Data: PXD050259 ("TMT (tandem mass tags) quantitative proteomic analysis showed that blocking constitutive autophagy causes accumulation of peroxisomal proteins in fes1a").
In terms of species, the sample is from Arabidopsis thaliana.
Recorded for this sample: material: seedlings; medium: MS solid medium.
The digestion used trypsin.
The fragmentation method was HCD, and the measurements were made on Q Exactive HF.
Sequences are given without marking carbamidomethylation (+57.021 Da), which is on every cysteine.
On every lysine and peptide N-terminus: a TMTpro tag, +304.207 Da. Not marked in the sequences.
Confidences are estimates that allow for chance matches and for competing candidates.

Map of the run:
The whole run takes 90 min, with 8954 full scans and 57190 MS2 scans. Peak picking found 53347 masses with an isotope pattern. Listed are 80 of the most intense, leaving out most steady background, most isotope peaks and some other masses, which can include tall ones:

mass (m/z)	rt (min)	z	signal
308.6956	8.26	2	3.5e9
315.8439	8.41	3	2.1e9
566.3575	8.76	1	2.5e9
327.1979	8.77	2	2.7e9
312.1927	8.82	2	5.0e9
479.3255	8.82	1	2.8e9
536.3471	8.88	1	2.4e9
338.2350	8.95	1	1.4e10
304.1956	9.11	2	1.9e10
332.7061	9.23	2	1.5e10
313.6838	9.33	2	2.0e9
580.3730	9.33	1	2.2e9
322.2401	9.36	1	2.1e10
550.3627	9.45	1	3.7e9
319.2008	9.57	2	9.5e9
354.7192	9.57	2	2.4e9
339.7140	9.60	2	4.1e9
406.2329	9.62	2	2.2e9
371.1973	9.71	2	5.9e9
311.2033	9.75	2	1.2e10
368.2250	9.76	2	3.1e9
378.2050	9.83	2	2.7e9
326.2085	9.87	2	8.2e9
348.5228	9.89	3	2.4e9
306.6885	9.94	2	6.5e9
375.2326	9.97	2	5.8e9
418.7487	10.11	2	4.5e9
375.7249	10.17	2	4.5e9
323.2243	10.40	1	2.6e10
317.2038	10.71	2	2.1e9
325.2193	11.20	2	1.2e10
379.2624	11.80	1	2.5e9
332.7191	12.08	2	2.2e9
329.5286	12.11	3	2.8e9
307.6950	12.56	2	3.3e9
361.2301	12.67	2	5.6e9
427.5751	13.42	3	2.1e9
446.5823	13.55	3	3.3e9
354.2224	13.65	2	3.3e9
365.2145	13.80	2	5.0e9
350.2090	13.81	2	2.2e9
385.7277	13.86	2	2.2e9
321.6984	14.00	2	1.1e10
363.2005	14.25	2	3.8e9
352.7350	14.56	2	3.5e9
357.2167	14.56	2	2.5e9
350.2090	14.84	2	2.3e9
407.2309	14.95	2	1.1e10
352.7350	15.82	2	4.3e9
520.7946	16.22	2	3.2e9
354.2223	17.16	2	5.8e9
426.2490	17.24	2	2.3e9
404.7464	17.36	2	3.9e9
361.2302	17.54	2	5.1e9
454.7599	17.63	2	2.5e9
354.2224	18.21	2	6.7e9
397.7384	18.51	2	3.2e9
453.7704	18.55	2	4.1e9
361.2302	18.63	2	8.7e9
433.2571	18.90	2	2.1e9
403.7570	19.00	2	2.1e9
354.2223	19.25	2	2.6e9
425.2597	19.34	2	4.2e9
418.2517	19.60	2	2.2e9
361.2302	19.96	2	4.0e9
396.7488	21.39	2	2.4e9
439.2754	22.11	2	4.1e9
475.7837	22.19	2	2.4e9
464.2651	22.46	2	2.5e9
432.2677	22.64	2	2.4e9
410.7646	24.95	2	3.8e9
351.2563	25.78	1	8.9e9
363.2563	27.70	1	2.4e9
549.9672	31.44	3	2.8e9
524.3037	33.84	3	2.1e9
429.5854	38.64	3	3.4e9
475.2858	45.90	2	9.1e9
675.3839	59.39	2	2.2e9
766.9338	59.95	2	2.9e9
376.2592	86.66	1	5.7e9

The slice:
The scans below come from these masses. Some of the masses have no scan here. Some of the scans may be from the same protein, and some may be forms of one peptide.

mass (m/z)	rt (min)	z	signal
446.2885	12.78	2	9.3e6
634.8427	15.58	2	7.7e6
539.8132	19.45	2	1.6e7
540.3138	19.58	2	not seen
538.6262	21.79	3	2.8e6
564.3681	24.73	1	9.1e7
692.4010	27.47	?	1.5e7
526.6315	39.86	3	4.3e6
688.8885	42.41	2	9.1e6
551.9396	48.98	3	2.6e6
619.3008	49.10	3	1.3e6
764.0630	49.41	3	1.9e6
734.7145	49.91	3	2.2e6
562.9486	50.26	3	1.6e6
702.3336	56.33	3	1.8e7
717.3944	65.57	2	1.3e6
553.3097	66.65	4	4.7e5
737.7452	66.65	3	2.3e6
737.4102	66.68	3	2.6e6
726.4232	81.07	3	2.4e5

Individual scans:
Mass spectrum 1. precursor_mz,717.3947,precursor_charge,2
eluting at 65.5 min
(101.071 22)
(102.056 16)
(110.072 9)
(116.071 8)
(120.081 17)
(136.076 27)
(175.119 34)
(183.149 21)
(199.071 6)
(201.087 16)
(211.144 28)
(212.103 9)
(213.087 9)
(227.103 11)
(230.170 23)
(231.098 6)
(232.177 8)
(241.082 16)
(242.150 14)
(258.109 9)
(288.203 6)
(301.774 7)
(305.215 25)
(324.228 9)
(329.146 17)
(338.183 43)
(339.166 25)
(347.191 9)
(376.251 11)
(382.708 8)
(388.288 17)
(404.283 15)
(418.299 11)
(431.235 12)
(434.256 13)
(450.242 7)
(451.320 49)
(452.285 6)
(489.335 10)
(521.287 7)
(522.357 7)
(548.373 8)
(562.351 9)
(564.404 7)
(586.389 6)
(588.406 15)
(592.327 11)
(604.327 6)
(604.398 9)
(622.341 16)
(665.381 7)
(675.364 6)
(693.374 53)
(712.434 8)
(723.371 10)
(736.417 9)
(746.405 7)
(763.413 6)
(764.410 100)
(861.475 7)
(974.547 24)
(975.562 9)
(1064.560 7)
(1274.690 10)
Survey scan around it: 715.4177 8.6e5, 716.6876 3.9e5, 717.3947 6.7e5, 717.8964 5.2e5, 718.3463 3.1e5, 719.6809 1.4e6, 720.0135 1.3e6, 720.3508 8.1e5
Plausible peptides: {"ESTAAPLLQEA": "90%"}
What each peak is:
m/z 764.410: b5
m/z 693.374: b4
m/z 305.215: tag ion
m/z 974.547: b7
m/z 101.071: imm. Q
m/z 329.146: y3-H2O
m/z 201.087: y2-H2O
m/z 102.056: imm. E
m/z 622.341: b3
m/z 434.256: b1
m/z 736.417: a5
m/z 324.228: internal PLL
m/z 746.405: b5-H2O
m/z 521.287: b2
m/z 665.381: a4
m/z 604.327: b3-H2O
m/z 675.364: b4-H2O
m/z 452.285: internal PLLQ

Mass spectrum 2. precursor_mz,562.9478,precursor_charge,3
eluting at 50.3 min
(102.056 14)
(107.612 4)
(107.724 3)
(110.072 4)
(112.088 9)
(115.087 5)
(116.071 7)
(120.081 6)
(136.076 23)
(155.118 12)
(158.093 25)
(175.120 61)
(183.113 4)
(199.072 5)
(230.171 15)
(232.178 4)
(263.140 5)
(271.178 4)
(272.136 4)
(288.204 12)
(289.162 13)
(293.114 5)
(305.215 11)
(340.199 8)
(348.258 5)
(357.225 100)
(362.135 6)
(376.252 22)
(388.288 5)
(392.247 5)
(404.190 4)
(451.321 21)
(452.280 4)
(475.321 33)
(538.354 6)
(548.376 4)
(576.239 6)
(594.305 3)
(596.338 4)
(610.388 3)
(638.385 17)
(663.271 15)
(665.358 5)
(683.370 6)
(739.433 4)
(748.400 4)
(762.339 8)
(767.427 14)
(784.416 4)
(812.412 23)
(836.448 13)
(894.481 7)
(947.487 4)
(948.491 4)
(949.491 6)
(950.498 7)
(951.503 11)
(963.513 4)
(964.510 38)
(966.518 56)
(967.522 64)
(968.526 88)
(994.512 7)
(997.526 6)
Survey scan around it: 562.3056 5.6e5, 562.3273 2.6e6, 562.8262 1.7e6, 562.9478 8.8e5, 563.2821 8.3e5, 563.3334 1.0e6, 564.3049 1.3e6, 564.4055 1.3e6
Plausible peptides: {"FSGSEIVSGDDNR": "99%"}
What each peak is:
m/z 175.120: y1
m/z 158.093: y1-NH3
m/z 812.412: b5
m/z 663.271: y6
m/z 102.056: imm. E
m/z 289.162: y2
m/z 305.215: tag ion
m/z 112.088: imm. R-NH3
m/z 762.339: y7
m/z 576.239: y5
m/z 120.081: imm. F
m/z 683.370: b4
m/z 665.358: b4-H2O
m/z 784.416: a5
m/z 404.190: y3
m/z 452.280: b1
m/z 596.338: b3
m/z 272.136: y2-NH3

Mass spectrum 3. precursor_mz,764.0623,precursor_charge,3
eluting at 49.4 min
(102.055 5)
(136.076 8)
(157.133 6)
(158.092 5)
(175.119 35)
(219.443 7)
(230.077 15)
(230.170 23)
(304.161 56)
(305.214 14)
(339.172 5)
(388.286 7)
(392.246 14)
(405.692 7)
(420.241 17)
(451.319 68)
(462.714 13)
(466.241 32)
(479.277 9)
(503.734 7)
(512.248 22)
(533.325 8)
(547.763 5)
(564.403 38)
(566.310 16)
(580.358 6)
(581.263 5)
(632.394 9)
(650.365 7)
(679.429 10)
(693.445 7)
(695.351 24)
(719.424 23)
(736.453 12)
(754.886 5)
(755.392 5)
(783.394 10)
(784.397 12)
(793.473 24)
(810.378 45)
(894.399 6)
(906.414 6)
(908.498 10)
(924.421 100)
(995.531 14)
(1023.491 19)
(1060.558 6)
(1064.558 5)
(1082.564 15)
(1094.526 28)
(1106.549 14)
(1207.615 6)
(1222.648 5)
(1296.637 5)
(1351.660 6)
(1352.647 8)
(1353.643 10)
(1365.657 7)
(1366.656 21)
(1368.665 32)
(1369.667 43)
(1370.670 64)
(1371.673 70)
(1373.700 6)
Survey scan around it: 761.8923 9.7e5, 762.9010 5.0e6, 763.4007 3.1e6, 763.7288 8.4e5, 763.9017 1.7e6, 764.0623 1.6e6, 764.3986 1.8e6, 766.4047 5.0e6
Plausible peptides: {"SSSEDNVAISSDGGDLK at M+1": "99%"}
What each peak is:
m/z 924.421: b6
m/z 451.319: y1
m/z 810.378: b5
m/z 564.403: y2
m/z 1094.526: b8
m/z 793.473: y5
m/z 695.351: b4
m/z 719.424: y4-NH3
m/z 1023.491: b7
m/z 566.310: b3
m/z 230.077: internal DN
m/z 1082.564: y8
m/z 305.214: tag ion
m/z 392.246: b1
m/z 995.531: y7
m/z 736.453: y4
m/z 679.429: y3
m/z 908.498: y6
m/z 479.277: b2
m/z 1207.615: b9
m/z 906.414: b6-H2O
m/z 102.055: imm. E
m/z 1064.558: y8-H2O

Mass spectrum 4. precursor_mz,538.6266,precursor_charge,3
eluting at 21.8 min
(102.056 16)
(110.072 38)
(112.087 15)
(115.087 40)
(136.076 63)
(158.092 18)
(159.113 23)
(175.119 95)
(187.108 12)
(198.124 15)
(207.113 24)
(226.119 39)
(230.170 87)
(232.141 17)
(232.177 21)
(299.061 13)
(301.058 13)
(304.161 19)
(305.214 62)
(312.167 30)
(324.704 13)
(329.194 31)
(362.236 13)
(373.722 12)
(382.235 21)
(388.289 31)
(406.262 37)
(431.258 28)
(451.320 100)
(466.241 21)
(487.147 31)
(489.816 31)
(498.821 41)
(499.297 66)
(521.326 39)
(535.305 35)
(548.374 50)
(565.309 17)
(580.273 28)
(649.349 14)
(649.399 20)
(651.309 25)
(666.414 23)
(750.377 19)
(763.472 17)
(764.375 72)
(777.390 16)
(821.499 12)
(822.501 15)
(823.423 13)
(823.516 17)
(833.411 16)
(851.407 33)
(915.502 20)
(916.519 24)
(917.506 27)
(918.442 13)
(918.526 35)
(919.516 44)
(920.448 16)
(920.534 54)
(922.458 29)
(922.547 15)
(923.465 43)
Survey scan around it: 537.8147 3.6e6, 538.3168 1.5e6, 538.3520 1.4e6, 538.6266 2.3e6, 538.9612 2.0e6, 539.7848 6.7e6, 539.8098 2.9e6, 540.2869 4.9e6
Plausible peptides: {"TENDSPQSK": "99%"}
What each peak is:
m/z 451.320: y1
m/z 764.375: b4
m/z 305.214: tag ion
m/z 521.326: y2-NH3
m/z 406.262: b1
m/z 535.305: b2
m/z 851.407: b5
m/z 666.414: y3
m/z 382.235: y4++
m/z 102.056: imm. E
m/z 649.349: b3
m/z 324.704: y3-H2O++
m/z 373.722: y4-NH3++

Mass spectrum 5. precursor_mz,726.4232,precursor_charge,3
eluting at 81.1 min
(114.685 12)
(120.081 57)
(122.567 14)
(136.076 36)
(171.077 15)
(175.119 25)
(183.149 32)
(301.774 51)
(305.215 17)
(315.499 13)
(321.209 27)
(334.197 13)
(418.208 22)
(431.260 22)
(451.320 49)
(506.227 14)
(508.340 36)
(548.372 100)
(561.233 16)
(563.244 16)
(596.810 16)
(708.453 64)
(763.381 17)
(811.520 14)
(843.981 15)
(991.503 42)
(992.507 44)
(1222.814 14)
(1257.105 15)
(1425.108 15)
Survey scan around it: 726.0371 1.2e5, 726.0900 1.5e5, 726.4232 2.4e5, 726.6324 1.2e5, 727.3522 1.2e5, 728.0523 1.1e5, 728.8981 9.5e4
Plausible peptides: unidentified

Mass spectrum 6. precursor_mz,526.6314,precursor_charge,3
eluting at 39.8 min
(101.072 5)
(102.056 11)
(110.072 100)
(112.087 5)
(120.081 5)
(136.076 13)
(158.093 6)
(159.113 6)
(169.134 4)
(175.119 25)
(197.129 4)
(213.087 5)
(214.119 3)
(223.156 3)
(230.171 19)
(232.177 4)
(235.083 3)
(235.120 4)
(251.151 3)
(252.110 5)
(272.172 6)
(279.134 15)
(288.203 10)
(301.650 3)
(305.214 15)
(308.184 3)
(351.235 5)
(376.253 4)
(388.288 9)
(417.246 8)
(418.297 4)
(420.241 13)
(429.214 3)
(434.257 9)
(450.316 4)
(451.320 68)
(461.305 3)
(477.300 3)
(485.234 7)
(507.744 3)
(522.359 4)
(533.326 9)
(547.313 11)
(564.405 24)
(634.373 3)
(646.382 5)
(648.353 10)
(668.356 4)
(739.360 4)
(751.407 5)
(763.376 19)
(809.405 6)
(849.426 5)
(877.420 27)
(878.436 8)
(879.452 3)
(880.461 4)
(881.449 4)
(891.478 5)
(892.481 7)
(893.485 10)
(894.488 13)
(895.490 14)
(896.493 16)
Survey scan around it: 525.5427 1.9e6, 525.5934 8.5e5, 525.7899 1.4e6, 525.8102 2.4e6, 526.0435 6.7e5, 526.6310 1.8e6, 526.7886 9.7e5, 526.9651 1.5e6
Plausible peptides: {"DLDDNHLK": "99%"}
What each peak is:
m/z 110.072: imm. H
m/z 451.320: y1
m/z 877.420: b5
m/z 564.405: y2
m/z 763.376: b4
m/z 305.214: tag ion
m/z 420.241: b1
m/z 648.353: b3
m/z 533.326: b2
m/z 849.426: a5
m/z 351.235: y3++
m/z 252.110: internal NH
m/z 251.151: internal HL
m/z 507.744: b6++
m/z 223.156: internal HL-CO

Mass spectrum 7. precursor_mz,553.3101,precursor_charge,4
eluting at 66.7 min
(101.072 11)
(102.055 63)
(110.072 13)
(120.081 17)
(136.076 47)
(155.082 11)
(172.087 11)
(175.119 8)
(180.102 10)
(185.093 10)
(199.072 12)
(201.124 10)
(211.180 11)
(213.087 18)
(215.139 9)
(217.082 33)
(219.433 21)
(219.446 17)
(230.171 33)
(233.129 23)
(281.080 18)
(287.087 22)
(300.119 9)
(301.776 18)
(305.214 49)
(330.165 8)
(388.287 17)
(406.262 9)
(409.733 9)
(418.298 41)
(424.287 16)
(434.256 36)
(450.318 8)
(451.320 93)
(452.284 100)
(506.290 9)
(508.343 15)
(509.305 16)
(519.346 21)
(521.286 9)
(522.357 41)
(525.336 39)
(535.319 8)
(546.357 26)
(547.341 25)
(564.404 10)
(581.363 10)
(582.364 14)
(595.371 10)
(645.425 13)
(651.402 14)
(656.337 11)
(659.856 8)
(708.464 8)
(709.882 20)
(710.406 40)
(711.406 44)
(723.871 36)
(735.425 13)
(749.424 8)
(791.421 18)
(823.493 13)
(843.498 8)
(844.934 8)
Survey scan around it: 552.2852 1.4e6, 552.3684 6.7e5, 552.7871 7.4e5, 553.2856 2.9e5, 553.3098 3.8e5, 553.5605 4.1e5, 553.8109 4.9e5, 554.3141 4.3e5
Plausible peptides: {"ELEDIERQEIEAK": "95%"}
What each peak is:
m/z 451.320: y1
m/z 102.055: imm. E
m/z 305.214: tag ion
m/z 522.357: y2
m/z 710.406: y9++
m/z 434.256: b1
m/z 723.871: b9++
m/z 547.341: b2
m/z 519.346: a2
m/z 791.421: b4
m/z 651.402: y3
m/z 101.072: imm. Q
m/z 406.262: a1
m/z 844.934: b11++

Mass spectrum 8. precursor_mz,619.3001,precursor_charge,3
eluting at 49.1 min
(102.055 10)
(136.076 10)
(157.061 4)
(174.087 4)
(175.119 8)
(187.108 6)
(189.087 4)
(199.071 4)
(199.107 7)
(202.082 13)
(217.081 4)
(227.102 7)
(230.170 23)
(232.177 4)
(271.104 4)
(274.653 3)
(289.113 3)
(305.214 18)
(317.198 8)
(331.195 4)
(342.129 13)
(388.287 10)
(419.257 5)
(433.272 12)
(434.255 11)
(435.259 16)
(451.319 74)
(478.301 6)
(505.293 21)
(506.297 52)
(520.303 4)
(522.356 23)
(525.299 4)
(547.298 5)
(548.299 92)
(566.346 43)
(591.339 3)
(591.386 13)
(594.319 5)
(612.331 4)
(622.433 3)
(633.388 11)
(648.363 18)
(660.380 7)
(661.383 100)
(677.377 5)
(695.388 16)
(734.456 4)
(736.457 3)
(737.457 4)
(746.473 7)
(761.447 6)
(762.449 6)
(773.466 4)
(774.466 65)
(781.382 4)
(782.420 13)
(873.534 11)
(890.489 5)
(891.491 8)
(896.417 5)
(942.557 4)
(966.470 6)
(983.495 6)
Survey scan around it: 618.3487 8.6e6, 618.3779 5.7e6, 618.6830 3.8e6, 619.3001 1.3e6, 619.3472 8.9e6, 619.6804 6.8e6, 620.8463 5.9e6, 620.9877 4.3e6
Plausible peptides: {"YGSM(ox)SLDEQSYVR at M+1": "30%"}
What each peak is:
m/z 305.214: tag ion
m/z 102.055: imm. E
m/z 136.076: imm. Y
m/z 175.119: y1
m/z 594.319: b3-H2O
m/z 896.417: y7
m/z 612.331: b3
m/z 525.299: b2
m/z 781.382: y6

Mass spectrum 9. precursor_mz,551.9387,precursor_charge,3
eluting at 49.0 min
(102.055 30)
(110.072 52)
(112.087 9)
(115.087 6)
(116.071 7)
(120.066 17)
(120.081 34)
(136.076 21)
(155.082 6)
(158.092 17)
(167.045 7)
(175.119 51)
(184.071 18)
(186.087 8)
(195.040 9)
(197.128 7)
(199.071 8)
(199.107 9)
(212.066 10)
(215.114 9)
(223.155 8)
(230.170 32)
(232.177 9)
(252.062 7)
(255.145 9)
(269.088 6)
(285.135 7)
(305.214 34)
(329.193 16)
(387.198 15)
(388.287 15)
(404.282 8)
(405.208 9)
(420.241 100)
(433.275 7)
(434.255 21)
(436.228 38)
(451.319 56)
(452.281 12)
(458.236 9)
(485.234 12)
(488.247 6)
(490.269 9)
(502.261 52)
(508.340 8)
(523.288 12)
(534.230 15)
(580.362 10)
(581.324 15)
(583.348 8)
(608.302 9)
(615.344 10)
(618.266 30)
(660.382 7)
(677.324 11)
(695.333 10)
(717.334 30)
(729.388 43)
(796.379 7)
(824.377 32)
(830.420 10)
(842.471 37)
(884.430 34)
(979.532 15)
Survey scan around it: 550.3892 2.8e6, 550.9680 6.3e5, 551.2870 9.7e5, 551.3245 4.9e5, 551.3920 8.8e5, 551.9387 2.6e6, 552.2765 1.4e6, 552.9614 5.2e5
Plausible peptides: {"MDGSEIVCEGPR": "90%"}
What each peak is:
m/z 175.119: y1
m/z 305.214: tag ion
m/z 824.377: b5
m/z 102.055: imm. E
m/z 618.266: y5
m/z 717.334: y6
m/z 158.092: y1-NH3
m/z 329.193: y3
m/z 523.288: a2
m/z 677.324: b4-H2O
m/z 695.333: b4
m/z 830.420: y7
m/z 458.236: y4
m/z 608.302: b3
m/z 112.087: imm. R-NH3
m/z 255.145: y2-NH3
m/z 796.379: a5

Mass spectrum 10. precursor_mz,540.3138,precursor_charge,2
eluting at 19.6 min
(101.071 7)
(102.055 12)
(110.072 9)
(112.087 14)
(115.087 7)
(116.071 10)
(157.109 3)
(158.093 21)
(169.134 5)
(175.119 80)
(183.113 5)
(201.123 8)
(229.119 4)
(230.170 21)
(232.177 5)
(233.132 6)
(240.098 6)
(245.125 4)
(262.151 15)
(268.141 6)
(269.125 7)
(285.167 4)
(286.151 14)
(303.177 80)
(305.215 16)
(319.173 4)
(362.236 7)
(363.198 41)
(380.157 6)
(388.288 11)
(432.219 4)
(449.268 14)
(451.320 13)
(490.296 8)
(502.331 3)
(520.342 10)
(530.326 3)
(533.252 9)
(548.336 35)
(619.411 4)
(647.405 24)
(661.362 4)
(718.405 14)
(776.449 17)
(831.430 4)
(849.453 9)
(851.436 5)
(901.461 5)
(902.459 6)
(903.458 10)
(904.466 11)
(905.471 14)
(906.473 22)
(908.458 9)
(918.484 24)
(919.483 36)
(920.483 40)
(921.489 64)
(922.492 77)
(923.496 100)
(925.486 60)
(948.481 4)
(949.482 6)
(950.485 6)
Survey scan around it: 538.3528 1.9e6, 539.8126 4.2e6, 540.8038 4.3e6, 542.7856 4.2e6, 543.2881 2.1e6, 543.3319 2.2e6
Plausible peptides: {"GSVVEQR at M+1": "99%"}
What each peak is:
m/z 175.119: y1
m/z 303.177: y2
m/z 548.336: b3
m/z 647.405: b4
m/z 158.093: y1-NH3
m/z 776.449: b5
m/z 305.215: tag ion
m/z 112.087: imm. R-NH3
m/z 449.268: b2
m/z 286.151: y2-NH3
m/z 102.055: imm. E
m/z 520.342: a3
m/z 101.071: imm. Q
m/z 362.236: b1
m/z 285.167: y2-H2O
m/z 432.219: y3
m/z 619.411: a4
m/z 157.109: y1-H2O
m/z 530.326: b3-H2O

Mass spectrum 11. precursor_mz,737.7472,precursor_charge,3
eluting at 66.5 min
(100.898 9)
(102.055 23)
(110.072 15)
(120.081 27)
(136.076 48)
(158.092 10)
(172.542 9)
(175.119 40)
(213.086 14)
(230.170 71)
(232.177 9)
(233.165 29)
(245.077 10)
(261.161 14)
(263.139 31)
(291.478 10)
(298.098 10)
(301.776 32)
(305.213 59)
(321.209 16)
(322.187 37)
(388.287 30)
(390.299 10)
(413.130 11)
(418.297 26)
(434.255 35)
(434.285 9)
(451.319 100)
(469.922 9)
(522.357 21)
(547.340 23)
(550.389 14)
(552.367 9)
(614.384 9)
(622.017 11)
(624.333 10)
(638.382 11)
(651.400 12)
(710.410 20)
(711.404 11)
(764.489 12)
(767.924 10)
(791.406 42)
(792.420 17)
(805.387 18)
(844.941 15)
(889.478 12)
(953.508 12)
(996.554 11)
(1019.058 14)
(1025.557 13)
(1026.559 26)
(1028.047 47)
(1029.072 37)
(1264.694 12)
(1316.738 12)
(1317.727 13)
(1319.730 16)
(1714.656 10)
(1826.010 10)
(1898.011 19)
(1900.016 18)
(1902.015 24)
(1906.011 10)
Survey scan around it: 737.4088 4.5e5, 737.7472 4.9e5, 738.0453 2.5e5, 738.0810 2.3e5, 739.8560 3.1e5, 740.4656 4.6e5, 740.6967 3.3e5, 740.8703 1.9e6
Plausible peptides: {"ELEDIERQEIEAK at M+1": "99%"}
What each peak is:
m/z 451.319: y1
m/z 305.213: tag ion
m/z 791.406: b4
m/z 434.255: b1
m/z 102.055: imm. E
m/z 547.340: b2
m/z 522.357: y2
m/z 710.410: y9++
m/z 844.941: b11++
m/z 651.400: y3
m/z 764.489: y4
m/z 767.924: y10++

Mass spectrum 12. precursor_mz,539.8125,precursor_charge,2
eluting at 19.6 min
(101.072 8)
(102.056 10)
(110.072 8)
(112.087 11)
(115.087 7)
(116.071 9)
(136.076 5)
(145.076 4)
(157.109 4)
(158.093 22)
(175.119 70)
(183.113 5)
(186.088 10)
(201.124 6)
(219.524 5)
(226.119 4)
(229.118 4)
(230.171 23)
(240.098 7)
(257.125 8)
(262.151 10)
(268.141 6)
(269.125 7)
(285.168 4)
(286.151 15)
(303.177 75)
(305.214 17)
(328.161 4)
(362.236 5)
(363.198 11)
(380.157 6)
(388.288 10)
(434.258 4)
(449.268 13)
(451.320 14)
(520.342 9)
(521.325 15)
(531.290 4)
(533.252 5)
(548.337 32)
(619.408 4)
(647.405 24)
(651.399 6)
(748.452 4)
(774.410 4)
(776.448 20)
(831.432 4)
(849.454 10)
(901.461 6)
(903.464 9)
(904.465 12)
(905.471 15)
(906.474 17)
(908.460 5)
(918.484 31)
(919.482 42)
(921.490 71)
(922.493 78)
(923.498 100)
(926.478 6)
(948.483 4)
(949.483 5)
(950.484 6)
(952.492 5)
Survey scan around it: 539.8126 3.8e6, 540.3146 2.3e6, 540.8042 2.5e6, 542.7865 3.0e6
Plausible peptides: {"GSVVEQR": "99%"}
What each peak is:
m/z 303.177: y2
m/z 175.119: y1
m/z 548.337: b3
m/z 647.405: b4
m/z 158.093: y1-NH3
m/z 776.448: b5
m/z 305.214: tag ion
m/z 286.151: y2-NH3
m/z 449.268: b2
m/z 112.087: imm. R-NH3
m/z 102.056: imm. E
m/z 520.342: a3
m/z 101.072: imm. Q
m/z 362.236: b1
m/z 285.168: y2-H2O
m/z 619.408: a4
m/z 531.290: y4
m/z 157.109: y1-H2O
m/z 748.452: a5

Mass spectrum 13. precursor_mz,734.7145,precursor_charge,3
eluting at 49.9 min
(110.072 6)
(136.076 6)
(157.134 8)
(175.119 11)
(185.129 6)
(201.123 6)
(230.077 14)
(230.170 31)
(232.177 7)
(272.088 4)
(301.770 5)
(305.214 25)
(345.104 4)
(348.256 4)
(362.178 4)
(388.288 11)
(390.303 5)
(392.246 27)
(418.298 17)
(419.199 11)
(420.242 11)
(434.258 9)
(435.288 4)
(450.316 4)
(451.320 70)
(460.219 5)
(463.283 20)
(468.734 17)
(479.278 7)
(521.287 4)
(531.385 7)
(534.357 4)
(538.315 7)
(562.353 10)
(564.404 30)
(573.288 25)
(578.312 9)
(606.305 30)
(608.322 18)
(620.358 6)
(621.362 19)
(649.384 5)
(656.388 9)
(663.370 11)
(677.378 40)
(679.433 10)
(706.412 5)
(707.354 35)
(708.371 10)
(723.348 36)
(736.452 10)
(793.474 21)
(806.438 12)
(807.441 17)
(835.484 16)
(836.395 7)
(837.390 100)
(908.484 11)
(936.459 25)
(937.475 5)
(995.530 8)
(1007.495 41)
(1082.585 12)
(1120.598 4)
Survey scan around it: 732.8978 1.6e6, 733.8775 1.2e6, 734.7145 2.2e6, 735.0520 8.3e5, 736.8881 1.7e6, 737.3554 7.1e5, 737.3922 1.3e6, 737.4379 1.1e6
Plausible peptides: {"SSEDNVAISSDGGDLK": "99%"}
What each peak is:
m/z 837.390: b5
m/z 451.320: y1
m/z 1007.495: b7
m/z 723.348: b4
m/z 564.404: y2
m/z 392.246: b1
m/z 305.214: tag ion
m/z 936.459: b6
m/z 793.474: y5
m/z 608.322: b3
m/z 230.077: internal DN
m/z 736.452: y4
m/z 679.433: y3
m/z 157.134: internal AI-CO
m/z 995.530: y7
m/z 479.278: b2
m/z 201.123: internal IS
m/z 185.129: internal AI
m/z 345.104: internal DGGD

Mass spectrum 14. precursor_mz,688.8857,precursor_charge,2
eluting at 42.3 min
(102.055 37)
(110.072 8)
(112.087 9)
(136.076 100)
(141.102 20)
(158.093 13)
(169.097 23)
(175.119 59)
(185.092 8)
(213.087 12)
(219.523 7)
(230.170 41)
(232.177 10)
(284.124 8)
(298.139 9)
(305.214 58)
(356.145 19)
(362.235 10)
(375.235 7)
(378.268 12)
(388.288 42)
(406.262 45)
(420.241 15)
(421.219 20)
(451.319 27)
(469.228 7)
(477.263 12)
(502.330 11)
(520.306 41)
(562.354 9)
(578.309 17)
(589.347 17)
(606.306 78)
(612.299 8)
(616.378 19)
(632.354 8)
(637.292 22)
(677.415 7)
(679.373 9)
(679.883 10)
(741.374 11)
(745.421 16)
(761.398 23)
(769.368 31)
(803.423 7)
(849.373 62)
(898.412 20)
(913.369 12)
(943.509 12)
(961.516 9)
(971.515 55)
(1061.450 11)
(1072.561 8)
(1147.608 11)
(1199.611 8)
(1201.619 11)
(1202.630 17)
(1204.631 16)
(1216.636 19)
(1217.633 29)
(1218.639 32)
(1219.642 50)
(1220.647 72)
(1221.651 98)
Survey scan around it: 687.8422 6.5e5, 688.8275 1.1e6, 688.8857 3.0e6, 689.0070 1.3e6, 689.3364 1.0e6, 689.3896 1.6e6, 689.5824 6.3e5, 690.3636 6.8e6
Plausible peptides: {"TPEEISVAAR": "90%"}
What each peak is:
m/z 175.119: y1
m/z 305.214: tag ion
m/z 971.515: y9
m/z 406.262: b1
m/z 102.055: imm. E
m/z 761.398: b4
m/z 616.378: y6
m/z 745.421: y7
m/z 158.093: y1-NH3
m/z 943.509: b6-H2O
m/z 378.268: a1
m/z 679.883: p-H2O++
m/z 112.087: imm. R-NH3
m/z 961.516: b6
m/z 632.354: b3
Looks chimeric with: DGEYEPAEKPDPDTDYM(ox)R [z=4] - b2 477.263, b3 606.306, b4 769.368, b5 898.412, y7 913.369

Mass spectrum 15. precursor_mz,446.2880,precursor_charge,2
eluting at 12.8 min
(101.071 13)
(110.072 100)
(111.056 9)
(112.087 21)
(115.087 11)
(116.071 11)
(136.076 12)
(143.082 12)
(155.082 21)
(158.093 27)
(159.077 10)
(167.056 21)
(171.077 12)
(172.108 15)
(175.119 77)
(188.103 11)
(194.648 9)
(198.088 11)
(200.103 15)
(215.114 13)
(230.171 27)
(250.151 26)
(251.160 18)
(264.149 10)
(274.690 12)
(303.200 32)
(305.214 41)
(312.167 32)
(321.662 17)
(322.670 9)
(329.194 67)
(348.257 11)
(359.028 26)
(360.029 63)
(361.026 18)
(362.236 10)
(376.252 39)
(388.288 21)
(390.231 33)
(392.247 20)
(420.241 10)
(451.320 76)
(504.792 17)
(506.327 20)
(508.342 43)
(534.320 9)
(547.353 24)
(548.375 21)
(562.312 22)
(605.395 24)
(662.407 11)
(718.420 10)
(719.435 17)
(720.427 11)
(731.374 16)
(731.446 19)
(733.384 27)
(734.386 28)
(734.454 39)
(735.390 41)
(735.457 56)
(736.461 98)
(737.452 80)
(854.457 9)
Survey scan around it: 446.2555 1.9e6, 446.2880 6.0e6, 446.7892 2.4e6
Plausible peptides: unknown

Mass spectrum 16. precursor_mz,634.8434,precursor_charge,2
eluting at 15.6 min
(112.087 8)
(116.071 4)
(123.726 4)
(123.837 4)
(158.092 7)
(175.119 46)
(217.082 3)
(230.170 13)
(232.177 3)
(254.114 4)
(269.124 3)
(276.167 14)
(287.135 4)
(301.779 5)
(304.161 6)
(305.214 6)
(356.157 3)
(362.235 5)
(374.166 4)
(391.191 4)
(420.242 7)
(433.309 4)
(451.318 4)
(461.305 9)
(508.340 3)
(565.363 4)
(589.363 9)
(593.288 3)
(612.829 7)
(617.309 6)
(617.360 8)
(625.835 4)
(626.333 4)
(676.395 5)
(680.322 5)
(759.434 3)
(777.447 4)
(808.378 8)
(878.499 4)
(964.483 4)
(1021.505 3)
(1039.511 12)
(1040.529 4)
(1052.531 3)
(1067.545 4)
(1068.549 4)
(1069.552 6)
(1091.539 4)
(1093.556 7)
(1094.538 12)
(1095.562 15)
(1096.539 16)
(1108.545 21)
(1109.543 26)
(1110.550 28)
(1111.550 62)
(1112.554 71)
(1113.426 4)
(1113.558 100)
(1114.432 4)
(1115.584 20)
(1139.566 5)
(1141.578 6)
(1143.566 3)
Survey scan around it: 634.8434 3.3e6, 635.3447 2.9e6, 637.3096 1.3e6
Plausible peptides: {"GVQSTTSER": "99%"}
What each peak is:
m/z 175.119: y1
m/z 461.305: b2
m/z 589.363: b3
m/z 808.378: y7
m/z 112.087: imm. R-NH3
m/z 158.092: y1-NH3
m/z 304.161: y2
m/z 305.214: tag ion
m/z 680.322: y6
m/z 676.395: b4
m/z 362.235: b1
m/z 287.135: y2-NH3
m/z 626.333: p-NH3++
m/z 625.835: p-H2O++
m/z 878.499: b6
m/z 777.447: b5
m/z 391.191: y3
m/z 374.166: y3-NH3
m/z 433.309: a2
m/z 593.288: y5
m/z 759.434: b5-H2O

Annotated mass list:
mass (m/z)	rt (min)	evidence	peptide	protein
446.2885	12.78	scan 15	unknown	-
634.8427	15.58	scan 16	GVQSTTSER	CFM3A
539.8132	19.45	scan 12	GSVVEQR	CCB2
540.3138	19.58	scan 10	GSVVEQR at M+1	CCB2
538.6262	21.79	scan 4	TENDSPQSK	CCB2
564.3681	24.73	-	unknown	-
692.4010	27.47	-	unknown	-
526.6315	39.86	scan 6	DLDDNHLK	Uncharacterized protein At4g24090 (Q84W50)
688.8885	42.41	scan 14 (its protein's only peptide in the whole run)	TPEEISVAAR	PSD (rests on one peptide)
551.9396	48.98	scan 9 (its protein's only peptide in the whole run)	MDGSEIVCEGPR	PGRL1B (rests on one peptide)
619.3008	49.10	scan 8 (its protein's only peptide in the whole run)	YGSM(ox)SLDEQSYVR at M+1 (only a guess)	PSD, if the peptide is right (rests on one peptide)
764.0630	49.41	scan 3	SSSEDNVAISSDGGDLK at M+1	Uncharacterized protein At4g24090 (Q84W50)
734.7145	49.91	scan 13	SSEDNVAISSDGGDLK	Uncharacterized protein At4g24090 (Q84W50)
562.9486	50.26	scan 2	FSGSEIVSGDDNR	CFM3A
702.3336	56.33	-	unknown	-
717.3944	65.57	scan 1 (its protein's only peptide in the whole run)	ESTAAPLLQEA	At5g64500 (rests on one peptide)
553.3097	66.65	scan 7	ELEDIERQEIEAK	Uncharacterized protein At4g24090 (Q84W50)
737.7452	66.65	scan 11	ELEDIERQEIEAK at M+1	Uncharacterized protein At4g24090 (Q84W50)
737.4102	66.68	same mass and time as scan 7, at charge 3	ELEDIERQEIEAK	Uncharacterized protein At4g24090 (Q84W50)
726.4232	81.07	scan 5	unknown	-

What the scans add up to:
- Scans 2 and 16: 2 peptides of CRM-domain containing factor CFM3A, chloroplastic/mitochondrial (CFM3A, F4J2U9). These scans cover residues 98-110 and 474-482 of its 881 residues.
- Scans 3, 6, 7, 11 and 13: 4 peptides of Uncharacterized protein At4g24090 (At4g24090, Q84W50). These scans cover residues 46-62, 102-114 and 231-238 of its 308 residues.
- Scans 4, 10 and 12: 2 peptides of Protein COFACTOR ASSEMBLY OF COMPLEX C SUBUNIT B CCB2, chloroplastic (CCB2, Q9FJ81). These scans cover residues 30-38 and 116-122 of its 275 residues.